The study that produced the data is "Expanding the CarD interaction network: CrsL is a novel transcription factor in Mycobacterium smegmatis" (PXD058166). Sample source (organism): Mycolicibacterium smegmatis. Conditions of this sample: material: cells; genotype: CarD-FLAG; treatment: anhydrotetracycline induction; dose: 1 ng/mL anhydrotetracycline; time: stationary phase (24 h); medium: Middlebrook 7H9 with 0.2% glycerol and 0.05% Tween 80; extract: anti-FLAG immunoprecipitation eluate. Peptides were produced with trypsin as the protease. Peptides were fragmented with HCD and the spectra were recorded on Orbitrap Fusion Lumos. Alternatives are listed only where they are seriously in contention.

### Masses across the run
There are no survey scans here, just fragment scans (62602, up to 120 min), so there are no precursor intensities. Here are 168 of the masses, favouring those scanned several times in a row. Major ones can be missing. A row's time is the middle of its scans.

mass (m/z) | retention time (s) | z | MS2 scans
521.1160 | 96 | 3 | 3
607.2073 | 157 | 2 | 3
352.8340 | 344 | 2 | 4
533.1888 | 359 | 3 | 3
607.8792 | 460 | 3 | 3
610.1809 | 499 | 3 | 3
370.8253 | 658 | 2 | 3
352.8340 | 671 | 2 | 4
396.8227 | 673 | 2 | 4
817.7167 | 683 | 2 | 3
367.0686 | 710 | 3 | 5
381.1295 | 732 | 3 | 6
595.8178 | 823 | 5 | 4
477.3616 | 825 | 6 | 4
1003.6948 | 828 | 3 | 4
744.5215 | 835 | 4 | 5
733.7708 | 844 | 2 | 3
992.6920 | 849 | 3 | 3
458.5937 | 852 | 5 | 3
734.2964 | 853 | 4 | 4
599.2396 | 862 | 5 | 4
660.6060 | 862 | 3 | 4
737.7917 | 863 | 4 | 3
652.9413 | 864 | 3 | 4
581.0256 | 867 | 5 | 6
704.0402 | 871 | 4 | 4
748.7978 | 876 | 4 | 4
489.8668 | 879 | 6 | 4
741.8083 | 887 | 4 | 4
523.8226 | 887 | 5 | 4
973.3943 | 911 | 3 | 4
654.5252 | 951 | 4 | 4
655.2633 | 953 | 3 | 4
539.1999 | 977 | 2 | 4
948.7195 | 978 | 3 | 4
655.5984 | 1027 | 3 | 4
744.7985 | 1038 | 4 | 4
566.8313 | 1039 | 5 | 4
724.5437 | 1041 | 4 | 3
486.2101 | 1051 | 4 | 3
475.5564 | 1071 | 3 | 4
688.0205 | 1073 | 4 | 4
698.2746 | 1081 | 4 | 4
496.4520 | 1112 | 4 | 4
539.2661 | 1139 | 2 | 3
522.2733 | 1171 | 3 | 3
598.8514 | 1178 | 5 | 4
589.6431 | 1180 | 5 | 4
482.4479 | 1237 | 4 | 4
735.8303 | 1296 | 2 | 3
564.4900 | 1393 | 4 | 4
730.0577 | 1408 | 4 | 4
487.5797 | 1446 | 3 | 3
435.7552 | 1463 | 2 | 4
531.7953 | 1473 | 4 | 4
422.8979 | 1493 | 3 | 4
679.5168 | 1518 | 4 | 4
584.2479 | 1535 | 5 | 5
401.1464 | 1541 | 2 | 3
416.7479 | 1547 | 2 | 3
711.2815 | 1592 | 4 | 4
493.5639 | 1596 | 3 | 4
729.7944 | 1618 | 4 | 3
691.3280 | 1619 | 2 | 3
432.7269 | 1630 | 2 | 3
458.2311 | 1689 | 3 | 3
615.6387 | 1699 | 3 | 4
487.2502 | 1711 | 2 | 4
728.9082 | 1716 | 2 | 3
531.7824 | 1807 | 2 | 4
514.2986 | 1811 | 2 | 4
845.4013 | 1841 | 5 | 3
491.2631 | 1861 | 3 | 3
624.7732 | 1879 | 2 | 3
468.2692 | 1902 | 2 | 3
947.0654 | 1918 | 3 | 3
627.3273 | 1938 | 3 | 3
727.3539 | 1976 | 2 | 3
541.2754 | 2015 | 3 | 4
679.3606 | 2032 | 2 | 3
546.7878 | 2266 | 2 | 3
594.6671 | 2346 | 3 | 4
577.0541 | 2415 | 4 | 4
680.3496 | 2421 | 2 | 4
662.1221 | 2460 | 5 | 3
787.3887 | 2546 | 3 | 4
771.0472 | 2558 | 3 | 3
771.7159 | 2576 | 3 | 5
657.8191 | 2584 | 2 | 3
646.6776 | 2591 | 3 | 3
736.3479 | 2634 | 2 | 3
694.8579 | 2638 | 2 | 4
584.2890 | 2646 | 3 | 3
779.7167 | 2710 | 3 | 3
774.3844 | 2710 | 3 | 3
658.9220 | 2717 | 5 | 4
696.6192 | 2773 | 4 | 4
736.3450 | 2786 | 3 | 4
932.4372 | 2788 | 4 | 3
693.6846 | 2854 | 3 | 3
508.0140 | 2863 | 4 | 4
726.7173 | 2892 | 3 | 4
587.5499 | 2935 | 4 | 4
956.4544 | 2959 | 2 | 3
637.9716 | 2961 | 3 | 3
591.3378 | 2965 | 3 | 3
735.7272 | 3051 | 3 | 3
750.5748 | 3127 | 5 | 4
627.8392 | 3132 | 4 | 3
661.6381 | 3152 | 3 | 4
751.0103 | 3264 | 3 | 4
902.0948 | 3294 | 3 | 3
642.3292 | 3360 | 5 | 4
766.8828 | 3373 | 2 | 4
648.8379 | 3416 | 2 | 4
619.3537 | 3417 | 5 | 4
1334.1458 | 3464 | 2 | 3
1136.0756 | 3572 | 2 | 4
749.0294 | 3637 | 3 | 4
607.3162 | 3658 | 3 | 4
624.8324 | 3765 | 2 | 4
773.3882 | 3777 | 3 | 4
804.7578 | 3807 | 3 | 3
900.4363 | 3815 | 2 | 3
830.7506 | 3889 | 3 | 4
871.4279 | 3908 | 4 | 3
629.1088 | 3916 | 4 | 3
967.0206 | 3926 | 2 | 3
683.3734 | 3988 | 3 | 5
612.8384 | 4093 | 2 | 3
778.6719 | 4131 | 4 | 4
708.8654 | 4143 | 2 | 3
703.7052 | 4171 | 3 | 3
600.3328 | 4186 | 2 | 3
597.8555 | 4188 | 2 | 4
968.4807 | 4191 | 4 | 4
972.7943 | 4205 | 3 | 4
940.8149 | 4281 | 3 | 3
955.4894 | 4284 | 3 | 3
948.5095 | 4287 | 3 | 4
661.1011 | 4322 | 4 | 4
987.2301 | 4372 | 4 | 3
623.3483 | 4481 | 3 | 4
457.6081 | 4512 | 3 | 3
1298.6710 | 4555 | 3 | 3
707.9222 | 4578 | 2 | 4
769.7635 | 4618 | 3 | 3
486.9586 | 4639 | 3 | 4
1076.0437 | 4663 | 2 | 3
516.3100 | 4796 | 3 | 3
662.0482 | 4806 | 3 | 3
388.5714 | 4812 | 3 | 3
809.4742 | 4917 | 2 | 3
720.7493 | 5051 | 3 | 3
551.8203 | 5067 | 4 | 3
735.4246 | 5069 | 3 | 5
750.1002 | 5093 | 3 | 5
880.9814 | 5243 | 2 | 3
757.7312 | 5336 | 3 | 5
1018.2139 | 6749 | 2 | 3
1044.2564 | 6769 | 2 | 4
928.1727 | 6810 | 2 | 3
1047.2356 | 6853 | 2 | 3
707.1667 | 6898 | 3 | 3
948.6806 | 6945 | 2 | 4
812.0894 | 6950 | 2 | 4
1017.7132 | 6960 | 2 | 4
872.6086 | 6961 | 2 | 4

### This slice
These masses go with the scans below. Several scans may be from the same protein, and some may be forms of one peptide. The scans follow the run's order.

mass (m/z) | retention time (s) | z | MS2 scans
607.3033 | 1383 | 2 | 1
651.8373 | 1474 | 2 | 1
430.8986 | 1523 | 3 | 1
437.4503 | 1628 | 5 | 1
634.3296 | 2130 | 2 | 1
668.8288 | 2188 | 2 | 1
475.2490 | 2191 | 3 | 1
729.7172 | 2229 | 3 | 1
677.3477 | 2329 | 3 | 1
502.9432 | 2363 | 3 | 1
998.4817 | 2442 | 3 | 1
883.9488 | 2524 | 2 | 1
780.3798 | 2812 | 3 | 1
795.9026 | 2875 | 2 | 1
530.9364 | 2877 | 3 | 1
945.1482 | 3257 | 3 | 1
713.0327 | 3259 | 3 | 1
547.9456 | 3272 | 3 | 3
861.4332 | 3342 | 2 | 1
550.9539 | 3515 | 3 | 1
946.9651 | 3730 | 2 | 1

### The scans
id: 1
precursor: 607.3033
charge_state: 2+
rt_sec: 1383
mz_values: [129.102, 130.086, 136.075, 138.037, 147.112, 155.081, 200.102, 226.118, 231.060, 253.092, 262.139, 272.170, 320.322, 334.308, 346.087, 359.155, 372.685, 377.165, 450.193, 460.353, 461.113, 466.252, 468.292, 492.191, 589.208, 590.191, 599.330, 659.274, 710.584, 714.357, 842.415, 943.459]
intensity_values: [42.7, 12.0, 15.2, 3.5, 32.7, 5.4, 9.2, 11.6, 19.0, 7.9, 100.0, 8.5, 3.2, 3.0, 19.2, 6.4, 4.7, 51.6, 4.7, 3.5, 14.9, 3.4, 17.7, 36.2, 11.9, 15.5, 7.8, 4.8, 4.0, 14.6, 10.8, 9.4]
Assigned peaks: y2 +PR = 272.170, y4 +PV = 468.292, y5 +M = 599.330, y6 +D = 714.357, y7 +Q = 842.415, y8 +T = 943.459, b3 +AGA = 200.102
First choice: AGAATQDMPVPR
Chance of being right: 0.99
Other candidates: none
From: Serine/threonine-protein kinase PknB (pknB, A0QNG1)

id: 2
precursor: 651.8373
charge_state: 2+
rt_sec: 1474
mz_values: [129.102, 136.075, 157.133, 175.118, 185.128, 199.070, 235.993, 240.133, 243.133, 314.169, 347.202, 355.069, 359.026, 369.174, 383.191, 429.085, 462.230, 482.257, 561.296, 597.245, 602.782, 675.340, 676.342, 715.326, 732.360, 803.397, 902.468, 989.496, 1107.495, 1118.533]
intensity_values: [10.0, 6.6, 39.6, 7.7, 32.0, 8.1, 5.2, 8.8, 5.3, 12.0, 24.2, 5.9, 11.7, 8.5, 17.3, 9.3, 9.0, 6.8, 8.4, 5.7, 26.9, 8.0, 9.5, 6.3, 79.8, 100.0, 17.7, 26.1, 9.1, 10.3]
Assigned peaks: y1 +R = 175.118, y3 +TA = 347.202, y4 +D = 462.230, y5 +V = 561.296, y6 +N = 675.340, y7 +G = 732.360, y8 +A = 803.397, y9 +V = 902.468, y10 +S = 989.496, y11 +E = 1118.533, b2 +AL = 185.128, b3 +E = 314.169, b4-H2O = 383.191, b5-H2O = 482.257, a2 = 157.133, int LE = 243.133
First choice: ALESVAGNVDTAR
Chance of being right: 0.99
Other candidates: none
From: Conserved transmembrane protein (MSMEI_4373, I7G5A6)

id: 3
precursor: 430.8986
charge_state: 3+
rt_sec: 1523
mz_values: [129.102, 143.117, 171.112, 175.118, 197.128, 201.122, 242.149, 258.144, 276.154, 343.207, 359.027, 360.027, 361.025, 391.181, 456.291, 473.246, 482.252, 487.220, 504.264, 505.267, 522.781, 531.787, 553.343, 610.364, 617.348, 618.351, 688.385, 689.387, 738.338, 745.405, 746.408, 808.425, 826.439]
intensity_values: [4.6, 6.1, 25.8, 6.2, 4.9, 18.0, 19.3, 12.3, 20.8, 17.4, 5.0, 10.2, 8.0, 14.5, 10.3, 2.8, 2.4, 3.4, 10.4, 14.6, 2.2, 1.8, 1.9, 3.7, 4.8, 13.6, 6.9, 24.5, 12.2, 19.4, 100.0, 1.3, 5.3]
Assigned peaks: y1 +R = 175.118, y3 +AP = 343.207, y4 +I = 456.291, y5 +P = 553.343, y6 +G = 610.364, y8 +TD = 826.439, y9^2 +H = 482.252, y10^2 +V = 531.787, b7 = 738.338, y8-H2O = 808.425, y9-H2O^2 = 473.246, y10-H2O^2 = 522.781, a2 = 201.122
First choice: DIVHTDGPIAPR
Chance of being right: 0.99
Other candidates: none
From: Serine/threonine-protein kinase PknB (pknB, A0QNG1)

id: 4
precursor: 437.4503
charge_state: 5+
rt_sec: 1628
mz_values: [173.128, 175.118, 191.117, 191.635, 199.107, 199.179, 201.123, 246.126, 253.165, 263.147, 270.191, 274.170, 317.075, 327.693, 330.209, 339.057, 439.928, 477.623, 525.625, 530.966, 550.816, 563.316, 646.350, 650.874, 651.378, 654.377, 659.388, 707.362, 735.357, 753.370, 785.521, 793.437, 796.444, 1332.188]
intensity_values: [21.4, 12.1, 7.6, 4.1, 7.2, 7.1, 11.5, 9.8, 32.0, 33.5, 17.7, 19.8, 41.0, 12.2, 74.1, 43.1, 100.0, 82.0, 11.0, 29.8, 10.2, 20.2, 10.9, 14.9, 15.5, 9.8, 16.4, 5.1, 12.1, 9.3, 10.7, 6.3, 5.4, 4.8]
Assigned peaks: no ion series assigned
First choice: none found

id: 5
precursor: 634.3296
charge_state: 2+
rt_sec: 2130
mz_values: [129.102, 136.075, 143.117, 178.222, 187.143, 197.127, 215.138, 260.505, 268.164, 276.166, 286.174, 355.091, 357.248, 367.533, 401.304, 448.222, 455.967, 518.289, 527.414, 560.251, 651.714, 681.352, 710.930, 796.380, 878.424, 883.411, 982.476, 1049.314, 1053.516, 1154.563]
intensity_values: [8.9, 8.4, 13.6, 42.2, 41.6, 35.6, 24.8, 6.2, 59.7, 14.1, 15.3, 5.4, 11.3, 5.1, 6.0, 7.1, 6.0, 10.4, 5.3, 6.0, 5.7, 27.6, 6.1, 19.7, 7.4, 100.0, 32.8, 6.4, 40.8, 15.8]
Assigned peaks: y2 +TR = 276.166, y4 +IE = 518.289, y5 +Y = 681.352, y6 +D = 796.380, y7 +S = 883.411, y8 +V = 982.476, y9 +A = 1053.516, y10 +T = 1154.563, b2 +IT = 215.138, b3 +A = 286.174, b2-H2O = 197.127, b3-H2O = 268.164, a2 = 187.143, immonium Y = 136.075
First choice: ITAVSDYIETR
Chance of being right: 0.99
Other candidates: none
From: Conserved transmembrane protein (MSMEI_4373, I7G5A6)

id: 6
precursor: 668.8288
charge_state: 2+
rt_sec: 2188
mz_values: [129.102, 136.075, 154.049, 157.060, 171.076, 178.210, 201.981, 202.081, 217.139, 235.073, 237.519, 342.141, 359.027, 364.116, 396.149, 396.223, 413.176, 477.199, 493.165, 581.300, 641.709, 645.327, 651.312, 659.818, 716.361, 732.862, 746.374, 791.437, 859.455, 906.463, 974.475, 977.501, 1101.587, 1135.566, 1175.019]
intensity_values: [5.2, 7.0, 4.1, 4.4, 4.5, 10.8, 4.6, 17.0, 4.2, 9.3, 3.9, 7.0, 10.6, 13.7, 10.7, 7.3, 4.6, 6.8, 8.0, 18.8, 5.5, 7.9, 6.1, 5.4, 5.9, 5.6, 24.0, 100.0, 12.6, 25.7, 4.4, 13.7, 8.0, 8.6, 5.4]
Assigned peaks: y5 = 581.300, y7 +PL = 791.437, y7^2 = 396.223, y8 +D = 906.463, y9 +A = 977.501, y11 +GT = 1135.566, b2 +SN = 202.081, b4-H2O = 342.141, b5-H2O = 413.176, precursor-H2O^2 = 659.818
First choice: SNGTADPLGTFTR
Chance of being right: 0.90
Other candidates: none
From: Conserved transmembrane protein (MSMEI_4373, I7G5A6)

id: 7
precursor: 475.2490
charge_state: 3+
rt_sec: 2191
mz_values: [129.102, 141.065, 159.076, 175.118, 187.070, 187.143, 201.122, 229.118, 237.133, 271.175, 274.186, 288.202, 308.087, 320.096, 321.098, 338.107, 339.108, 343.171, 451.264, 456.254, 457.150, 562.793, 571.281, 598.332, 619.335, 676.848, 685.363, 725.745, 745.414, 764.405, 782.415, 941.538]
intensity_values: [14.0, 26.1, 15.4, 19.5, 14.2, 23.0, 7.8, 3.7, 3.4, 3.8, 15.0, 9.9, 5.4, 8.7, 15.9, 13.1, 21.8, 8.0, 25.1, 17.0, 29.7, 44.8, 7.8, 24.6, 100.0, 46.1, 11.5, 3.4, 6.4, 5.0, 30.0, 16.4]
Assigned peaks: y1 +R = 175.118, y2 +L = 288.202, y3 +Y = 451.264, y4 +F = 598.332, y5 +S = 685.363, y6 +P = 782.415, y9^2 +ARD = 562.793, y10^2 +L = 619.335, y11^2 +D = 676.848, b2 +AD = 187.070, y2-NH3 = 271.175, y6-H2O = 764.405, a2 = 159.076, int DL-CO = 201.122, int DL = 229.118, int ARD = 343.171, int DLAR = 456.254
First choice: ADLARDPSFYLR
Chance of being right: 0.99
Other candidates: none
From: Serine/threonine-protein kinase PknB (pknB, A0QNG1)

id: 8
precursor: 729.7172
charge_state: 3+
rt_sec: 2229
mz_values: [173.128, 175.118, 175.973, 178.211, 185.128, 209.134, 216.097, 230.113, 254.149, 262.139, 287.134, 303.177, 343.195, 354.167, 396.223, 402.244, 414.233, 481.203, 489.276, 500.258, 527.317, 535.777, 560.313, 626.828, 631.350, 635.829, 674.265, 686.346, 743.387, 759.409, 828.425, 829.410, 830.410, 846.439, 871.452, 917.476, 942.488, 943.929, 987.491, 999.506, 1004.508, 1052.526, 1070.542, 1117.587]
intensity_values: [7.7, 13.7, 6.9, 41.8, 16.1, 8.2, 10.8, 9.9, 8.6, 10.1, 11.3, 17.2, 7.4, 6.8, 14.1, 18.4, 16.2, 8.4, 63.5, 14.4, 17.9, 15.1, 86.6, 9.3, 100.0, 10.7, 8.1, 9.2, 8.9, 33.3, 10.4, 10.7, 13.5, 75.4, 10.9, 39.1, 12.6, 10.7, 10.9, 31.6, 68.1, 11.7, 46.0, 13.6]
Assigned peaks: y1 +R = 175.118, y2 +Q = 303.177, y3 +V = 402.244, y4 +S = 489.276, y5 +A = 560.313, y6 +A = 631.350, y7 +Q = 759.409, y8 +S = 846.439, y9 +A = 917.476, y10 +S = 1004.508, y11 +L = 1117.587, b2 +LA = 185.128, b4 +TQ = 414.233, b5 +I = 527.317, b7 +TD = 743.387, b8 +Q = 871.452, b9 +A = 942.488, b10 +G = 999.506, b11 +A = 1070.542, y8-H2O = 828.425, y8-NH3 = 829.410, b4-H2O = 396.223, b11-H2O = 1052.526, int SQ = 216.097, int TQ = 230.113, int ASQ = 287.134, int TQI = 343.195
First choice: LATQITDQAGALSASQAASVQR
Chance of being right: 0.99
Other candidates: none
From: Conserved transmembrane protein (MSMEI_4373, I7G5A6)

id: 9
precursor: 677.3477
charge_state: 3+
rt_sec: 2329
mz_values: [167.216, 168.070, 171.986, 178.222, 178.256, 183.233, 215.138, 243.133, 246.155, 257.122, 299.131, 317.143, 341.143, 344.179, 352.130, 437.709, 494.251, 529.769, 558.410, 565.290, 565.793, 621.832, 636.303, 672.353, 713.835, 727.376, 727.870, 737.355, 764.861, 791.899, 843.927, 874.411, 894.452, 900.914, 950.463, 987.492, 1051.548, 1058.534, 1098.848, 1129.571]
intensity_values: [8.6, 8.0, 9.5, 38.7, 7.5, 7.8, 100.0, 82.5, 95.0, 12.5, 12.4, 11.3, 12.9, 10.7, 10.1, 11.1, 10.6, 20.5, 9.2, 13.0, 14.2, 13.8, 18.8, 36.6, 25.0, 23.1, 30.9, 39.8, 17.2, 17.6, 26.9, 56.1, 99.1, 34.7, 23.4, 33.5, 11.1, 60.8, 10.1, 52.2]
Assigned peaks: y2 +AR = 246.155, y5 +QFD = 636.303, y6 +T = 737.355, y7 +H = 874.411, y7^2 = 437.709, y8 +L = 987.492, y8^2 = 494.251, y9 +A = 1058.534, y9^2 = 529.769, y10 +A = 1129.571, y10^2 = 565.290, y11^2 +L = 621.832, y12^2 +T = 672.353, y15^2 +SQQ = 843.927, y16^2 +T = 894.452, b2 +IE = 243.133, b3 +T = 344.179, y13-H2O^2 = 727.376, y13-NH3^2 = 727.870, y14-NH3^2 = 791.899, y17-NH3^2 = 950.463, a2 = 215.138, int QQ = 257.122, int TSQ-H2O = 299.131, int TSQ = 317.143, y10^2 iso1 = 565.793
First choice: IETSQQTLAALHTQFDAR
Chance of being right: 0.99
Other candidates: none
From: Conserved transmembrane protein (MSMEI_4373, I7G5A6)

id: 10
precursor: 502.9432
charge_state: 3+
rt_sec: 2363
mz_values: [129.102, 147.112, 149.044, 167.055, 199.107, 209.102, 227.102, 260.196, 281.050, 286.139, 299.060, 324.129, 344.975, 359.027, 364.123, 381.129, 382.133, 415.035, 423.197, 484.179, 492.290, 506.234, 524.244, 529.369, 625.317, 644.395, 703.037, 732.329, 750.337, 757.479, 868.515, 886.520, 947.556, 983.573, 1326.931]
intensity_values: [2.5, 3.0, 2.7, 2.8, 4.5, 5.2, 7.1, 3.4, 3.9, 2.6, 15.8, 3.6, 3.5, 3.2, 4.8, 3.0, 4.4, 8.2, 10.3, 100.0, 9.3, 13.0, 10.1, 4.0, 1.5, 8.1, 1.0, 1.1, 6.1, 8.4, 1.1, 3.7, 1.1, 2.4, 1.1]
Assigned peaks: y1 +K = 147.112, y2 +L = 260.196, y5 +AVV = 529.369, y6 +D = 644.395, y7 +L = 757.479, y8 +E = 886.520, y9 +P = 983.573, y9^2 = 492.290, b2 +HA = 209.102, b3 +D = 324.129, b4 +V = 423.197, b5 +T = 524.244, b7 +PE = 750.337, y1-H2O = 129.102, y8-H2O = 868.515, b5-H2O = 506.234, b7-H2O = 732.329, int ADV = 286.139, int PELDAV = 625.317
First choice: HADVTPELDAVVLK
Chance of being right: 0.99
Other candidates: none
From: Serine/threonine-protein kinase PknB (pknB, A0QNG1)

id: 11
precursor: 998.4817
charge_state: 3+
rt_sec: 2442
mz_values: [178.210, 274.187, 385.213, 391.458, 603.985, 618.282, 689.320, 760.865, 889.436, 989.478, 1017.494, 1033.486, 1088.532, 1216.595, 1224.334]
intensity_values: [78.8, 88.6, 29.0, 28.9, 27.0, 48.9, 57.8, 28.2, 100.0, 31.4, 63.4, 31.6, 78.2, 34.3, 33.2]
Assigned peaks: y2 +VR = 274.187, y5 +NDD = 618.282, y6 +A = 689.320, y8 +SL = 889.436, y9 +Q = 1017.494, y10 +A = 1088.532, y11 +Q = 1216.595
First choice: STNPNEAVAHANGASTLAAQAQSLANDDVR
Chance of being right: 0.60
Other candidates: other (confidence 0.40)
From: Conserved transmembrane protein (MSMEI_4373, I7G5A6), if the peptide is right

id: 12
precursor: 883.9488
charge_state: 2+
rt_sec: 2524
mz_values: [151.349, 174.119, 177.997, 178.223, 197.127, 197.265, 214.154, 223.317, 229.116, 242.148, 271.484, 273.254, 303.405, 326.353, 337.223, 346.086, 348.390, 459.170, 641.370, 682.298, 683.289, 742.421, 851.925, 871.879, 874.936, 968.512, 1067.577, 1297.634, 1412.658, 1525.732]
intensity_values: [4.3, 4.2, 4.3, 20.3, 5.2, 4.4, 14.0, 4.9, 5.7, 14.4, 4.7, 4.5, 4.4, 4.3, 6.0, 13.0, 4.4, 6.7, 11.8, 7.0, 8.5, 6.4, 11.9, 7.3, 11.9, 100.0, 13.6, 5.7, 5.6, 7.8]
Assigned peaks: y5 = 641.370, y6 +T = 742.421, y8 +PE = 968.512, y9 +V = 1067.577, y11 +DD = 1297.634, y12 +D = 1412.658, y13 +L = 1525.732, b2 +QI = 242.148, b3-H2O = 337.223, b6-H2O = 682.298, b6-NH3 = 683.289, a2 = 214.154, precursor-H2O^2 = 874.936, int VP = 197.127, int LD = 229.116, int DDD = 346.086, int LDDD = 459.170
First choice: QILDDDVPETPLQQR
Chance of being right: 0.99
Other candidates: none
From: Conserved transmembrane protein (MSMEI_4373, I7G5A6)

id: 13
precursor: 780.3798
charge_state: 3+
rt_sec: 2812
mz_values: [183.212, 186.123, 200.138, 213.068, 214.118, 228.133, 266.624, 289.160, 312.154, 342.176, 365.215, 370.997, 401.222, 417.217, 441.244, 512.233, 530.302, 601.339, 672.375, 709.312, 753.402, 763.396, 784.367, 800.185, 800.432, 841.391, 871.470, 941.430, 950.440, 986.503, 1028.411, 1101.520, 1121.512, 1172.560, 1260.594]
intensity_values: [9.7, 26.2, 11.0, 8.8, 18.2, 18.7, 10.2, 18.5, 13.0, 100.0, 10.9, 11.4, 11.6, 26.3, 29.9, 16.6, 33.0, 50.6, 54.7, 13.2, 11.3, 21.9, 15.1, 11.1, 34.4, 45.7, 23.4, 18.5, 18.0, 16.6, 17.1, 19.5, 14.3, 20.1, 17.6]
Assigned peaks: y2 +NR = 289.160, y3 +Q = 417.217, y4 +L = 530.302, y5 +A = 601.339, y6 +A = 672.375, y7 +Q = 800.432, y8 +A = 871.470, y9 +D = 986.503, y10 +D = 1101.520, y11 +A = 1172.560, b2 +NV = 214.118, b3 +Q = 342.176, b4 +V = 441.244, y18-NH3^2 = 941.430, a2 = 186.123, int VQ-CO = 200.138, int VQ = 228.133, int VPD = 312.154, int PDVAE = 512.233
First choice: NVQVPDVAEQSADDAQAALQNR
Chance of being right: 0.99
Other candidates: none
From: Serine/threonine-protein kinase PknB (pknB, A0QNG1)

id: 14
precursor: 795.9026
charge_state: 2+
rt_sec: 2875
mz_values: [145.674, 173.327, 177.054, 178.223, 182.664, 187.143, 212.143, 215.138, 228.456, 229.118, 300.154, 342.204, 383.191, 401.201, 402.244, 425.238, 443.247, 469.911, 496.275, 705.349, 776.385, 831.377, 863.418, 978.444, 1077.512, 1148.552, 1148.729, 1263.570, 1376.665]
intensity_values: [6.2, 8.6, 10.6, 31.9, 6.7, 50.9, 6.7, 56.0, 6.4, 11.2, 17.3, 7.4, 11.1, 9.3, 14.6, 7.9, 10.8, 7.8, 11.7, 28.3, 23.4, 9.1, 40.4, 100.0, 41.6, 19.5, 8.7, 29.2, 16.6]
Assigned peaks: y3 +INR = 402.244, y6 +STD = 705.349, y7 +A = 776.385, y8 +S = 863.418, y9 +D = 978.444, y10 +V = 1077.512, y11 +A = 1148.552, y12 +D = 1263.570, y13 +L = 1376.665, b2 +TL = 215.138, b4 +LD = 443.247, b4-H2O = 425.238, b5-H2O = 496.275, a2 = 187.143, int LD = 229.118, int LDA = 300.154
First choice: TLLDAVDSASTDINR
Chance of being right: 0.99
Other candidates: none
From: Conserved transmembrane protein (MSMEI_4373, I7G5A6)

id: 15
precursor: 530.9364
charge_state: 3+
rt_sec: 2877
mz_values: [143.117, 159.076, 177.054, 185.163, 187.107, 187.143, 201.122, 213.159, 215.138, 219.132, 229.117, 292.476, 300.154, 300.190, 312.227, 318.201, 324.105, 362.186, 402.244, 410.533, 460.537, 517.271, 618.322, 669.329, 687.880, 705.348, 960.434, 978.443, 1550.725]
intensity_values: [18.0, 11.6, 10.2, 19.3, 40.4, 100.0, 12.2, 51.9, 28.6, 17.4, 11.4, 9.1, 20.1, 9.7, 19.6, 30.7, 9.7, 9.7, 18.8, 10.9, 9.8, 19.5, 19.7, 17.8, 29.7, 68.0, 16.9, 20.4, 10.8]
Same neutral mass as scan 14, at another charge and at about the same time. The peaks in common include that scan's b2, y3, y6 and y9.
Assigned peaks: y3 +INR = 402.244, y4 +D = 517.271, y5 +T = 618.322, y6 +S = 705.348, y9 +DSA = 978.443, b2 +TL = 215.138, y9-H2O = 960.434, a2 = 187.143, int SA = 159.076, int LD-CO = 201.122, int LD = 229.117, int LDA = 300.154
First choice: TLLDAVDSASTDINR
Chance of being right: 0.90
Other candidates: none
From: Conserved transmembrane protein (MSMEI_4373, I7G5A6)

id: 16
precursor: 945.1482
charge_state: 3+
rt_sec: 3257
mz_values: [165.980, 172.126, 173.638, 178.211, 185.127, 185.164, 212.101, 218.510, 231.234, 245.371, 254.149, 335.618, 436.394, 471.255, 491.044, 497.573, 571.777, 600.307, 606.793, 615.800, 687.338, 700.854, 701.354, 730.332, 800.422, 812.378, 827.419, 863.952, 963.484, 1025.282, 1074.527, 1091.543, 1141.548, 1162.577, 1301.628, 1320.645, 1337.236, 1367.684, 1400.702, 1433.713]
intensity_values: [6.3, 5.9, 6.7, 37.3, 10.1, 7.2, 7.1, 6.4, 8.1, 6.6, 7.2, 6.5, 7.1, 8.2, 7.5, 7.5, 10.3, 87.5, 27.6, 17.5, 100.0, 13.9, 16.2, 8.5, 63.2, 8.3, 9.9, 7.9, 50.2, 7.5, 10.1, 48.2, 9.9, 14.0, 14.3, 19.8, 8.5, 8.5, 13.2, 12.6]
Assigned peaks: y5 = 600.307, y6 +S = 687.338, y7 +L = 800.422, y8 +Y = 963.484, y9 +Q = 1091.543, y10 +A = 1162.577, y12 +GT = 1320.645, b2 +AL = 185.127, b8 = 730.332, b14 = 1301.628, b15 +V = 1400.702, b9-NH3 = 812.378, b12-H2O = 1141.548
First choice: ALADTGNSVTQTAAVIGTAQYLSPEQAR
Chance of being right: 0.90
Other candidates: none
From: Serine/threonine-protein kinase PknB (pknB, A0QNG1)

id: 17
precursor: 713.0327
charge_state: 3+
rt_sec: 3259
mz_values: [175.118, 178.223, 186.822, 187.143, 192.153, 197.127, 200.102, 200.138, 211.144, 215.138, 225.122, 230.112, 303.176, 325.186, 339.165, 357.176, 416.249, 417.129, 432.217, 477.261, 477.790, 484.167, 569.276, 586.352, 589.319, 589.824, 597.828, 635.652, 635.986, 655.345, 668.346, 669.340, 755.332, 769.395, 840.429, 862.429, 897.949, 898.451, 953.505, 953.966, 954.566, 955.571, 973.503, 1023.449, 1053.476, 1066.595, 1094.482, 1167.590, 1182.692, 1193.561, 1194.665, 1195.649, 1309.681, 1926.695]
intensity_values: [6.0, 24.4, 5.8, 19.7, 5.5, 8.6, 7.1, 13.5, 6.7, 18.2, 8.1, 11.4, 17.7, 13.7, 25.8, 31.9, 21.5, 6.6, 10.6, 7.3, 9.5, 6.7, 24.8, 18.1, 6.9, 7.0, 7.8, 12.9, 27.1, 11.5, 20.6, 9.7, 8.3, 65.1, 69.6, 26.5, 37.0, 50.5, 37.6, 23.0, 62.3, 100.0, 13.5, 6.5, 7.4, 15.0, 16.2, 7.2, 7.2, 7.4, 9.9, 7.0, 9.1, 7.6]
Assigned peaks: y1 +R = 175.118, y2 +Q = 303.176, y3 +E = 432.217, y4 +H = 569.276, y5 +V = 668.346, y6 +T = 769.395, y7 +A = 840.429, y8 +L = 953.505, y8^2 = 477.261, y9 +L = 1066.595, y10 +Q = 1194.665, y10^2 = 597.828, y11 +D = 1309.681, y11^2 = 655.345, y15^2 = 862.429, y16^2 +A = 897.949, b2 +LT = 215.138, y10-NH3^2 = 589.319, b2-H2O = 197.127, b3-H2O = 325.186, b10-H2O = 1053.476, a2 = 187.143, int QA = 200.102, int TQ = 230.112, int LDQ = 357.176, y10-NH3^2 iso1 = 589.824, y16^2 iso1 = 898.451
First choice: LTQADADLDQLLATVHEQR
Chance of being right: 0.99
Other candidates: none
From: Conserved transmembrane protein (MSMEI_4373, I7G5A6)

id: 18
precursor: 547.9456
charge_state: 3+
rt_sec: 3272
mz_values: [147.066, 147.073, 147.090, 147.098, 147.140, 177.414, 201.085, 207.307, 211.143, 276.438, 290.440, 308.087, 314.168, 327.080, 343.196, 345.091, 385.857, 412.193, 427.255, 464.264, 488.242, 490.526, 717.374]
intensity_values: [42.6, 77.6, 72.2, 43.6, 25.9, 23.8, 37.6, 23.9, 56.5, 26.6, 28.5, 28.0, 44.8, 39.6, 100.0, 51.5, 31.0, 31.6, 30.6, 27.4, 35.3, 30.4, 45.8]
Assigned peaks: no ion series assigned
First choice: unknown

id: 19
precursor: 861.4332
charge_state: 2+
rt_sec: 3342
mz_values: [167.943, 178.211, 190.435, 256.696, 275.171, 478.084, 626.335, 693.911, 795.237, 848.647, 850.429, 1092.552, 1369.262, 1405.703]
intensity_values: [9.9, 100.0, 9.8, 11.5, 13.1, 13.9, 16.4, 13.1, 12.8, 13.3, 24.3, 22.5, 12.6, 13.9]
Assigned peaks: y3 +GAK = 275.171, y8 = 850.429, y10 +EL = 1092.552, y13 +AEL = 1405.703
First choice: TSQAELELAVEEFGAK
Chance of being right: 0.90
Other candidates: none
From: Conserved transmembrane protein (MSMEI_4373, I7G5A6)

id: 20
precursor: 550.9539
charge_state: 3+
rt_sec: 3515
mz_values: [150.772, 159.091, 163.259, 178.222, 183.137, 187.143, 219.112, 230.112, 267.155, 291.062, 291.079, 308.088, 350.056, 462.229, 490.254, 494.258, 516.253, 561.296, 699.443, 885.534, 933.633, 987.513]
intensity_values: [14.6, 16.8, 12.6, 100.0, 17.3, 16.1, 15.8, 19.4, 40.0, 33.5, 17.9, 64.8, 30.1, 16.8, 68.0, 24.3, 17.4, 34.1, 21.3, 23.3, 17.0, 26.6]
Assigned peaks: y4 = 462.229, y5 +V = 561.296, y9 = 987.513, y9^2 = 494.258, b2 +AF = 219.112
First choice: AFAFQVPDTLVDTAR
Chance of being right: 0.90
Other candidates: none
From: Conserved transmembrane protein (MSMEI_4373, I7G5A6)

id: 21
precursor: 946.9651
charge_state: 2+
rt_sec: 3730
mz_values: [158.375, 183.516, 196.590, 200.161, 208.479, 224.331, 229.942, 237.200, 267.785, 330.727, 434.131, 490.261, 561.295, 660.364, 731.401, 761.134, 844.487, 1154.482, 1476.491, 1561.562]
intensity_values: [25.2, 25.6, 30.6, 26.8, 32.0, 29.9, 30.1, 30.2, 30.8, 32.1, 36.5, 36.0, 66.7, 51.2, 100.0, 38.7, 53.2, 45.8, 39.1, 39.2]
Assigned peaks: y4 = 490.261, y5 +A = 561.295, y6 +V = 660.364, y7 +A = 731.401, y8 +L = 844.487
First choice: LSDFGDDDALLAVATVDR
Chance of being right: 0.90
Other candidates: none
From: Conserved transmembrane protein (MSMEI_4373, I7G5A6)

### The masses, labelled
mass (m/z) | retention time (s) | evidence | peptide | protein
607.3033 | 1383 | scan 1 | AGAATQDMPVPR | pknB
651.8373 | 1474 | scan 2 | ALESVAGNVDTAR | Conserved transmembrane protein (I7G5A6)
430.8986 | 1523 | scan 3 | DIVHTDGPIAPR | pknB
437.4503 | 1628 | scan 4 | not assigned | -
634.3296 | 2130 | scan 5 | ITAVSDYIETR | Conserved transmembrane protein (I7G5A6)
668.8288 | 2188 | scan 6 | SNGTADPLGTFTR | Conserved transmembrane protein (I7G5A6)
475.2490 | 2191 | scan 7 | ADLARDPSFYLR | pknB
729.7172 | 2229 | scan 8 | LATQITDQAGALSASQAASVQR | Conserved transmembrane protein (I7G5A6)
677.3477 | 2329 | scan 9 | IETSQQTLAALHTQFDAR | Conserved transmembrane protein (I7G5A6)
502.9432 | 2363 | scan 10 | HADVTPELDAVVLK | pknB
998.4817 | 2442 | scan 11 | STNPNEAVAHANGASTLAAQAQSLANDDVR (uncertain) | Conserved transmembrane protein (I7G5A6), if the peptide is right
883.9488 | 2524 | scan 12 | QILDDDVPETPLQQR | Conserved transmembrane protein (I7G5A6)
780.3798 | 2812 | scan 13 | NVQVPDVAEQSADDAQAALQNR | pknB
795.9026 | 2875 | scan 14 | TLLDAVDSASTDINR | Conserved transmembrane protein (I7G5A6)
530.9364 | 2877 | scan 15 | TLLDAVDSASTDINR | Conserved transmembrane protein (I7G5A6)
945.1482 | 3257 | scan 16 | ALADTGNSVTQTAAVIGTAQYLSPEQAR | pknB
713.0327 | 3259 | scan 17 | LTQADADLDQLLATVHEQR | Conserved transmembrane protein (I7G5A6)
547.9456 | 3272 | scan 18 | not assigned | -
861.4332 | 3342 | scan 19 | TSQAELELAVEEFGAK | Conserved transmembrane protein (I7G5A6)
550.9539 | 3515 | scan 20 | AFAFQVPDTLVDTAR | Conserved transmembrane protein (I7G5A6)
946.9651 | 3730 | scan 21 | LSDFGDDDALLAVATVDR | Conserved transmembrane protein (I7G5A6)

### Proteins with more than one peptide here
- Scans 1, 3, 7, 10, 13 and 16: 6 peptides of Serine/threonine-protein kinase PknB (pknB, A0QNG1). These scans cover residues 44-55, 102-113, 162-189, 240-253, 305-316 and 358-379 of its 625 residues.
- Scans 2, 5, 6, 8, 9, 12, 14, 15, 17, 19, 20 and 21: 11 peptides of Conserved transmembrane protein (MSMEI_4373, I7G5A6). These scans cover residues 32-53, 89-121, 236-251, 275-289, 341-371, 414-428, 478-509 and 530-540 of its 680 residues. Scan 11 may belong here too.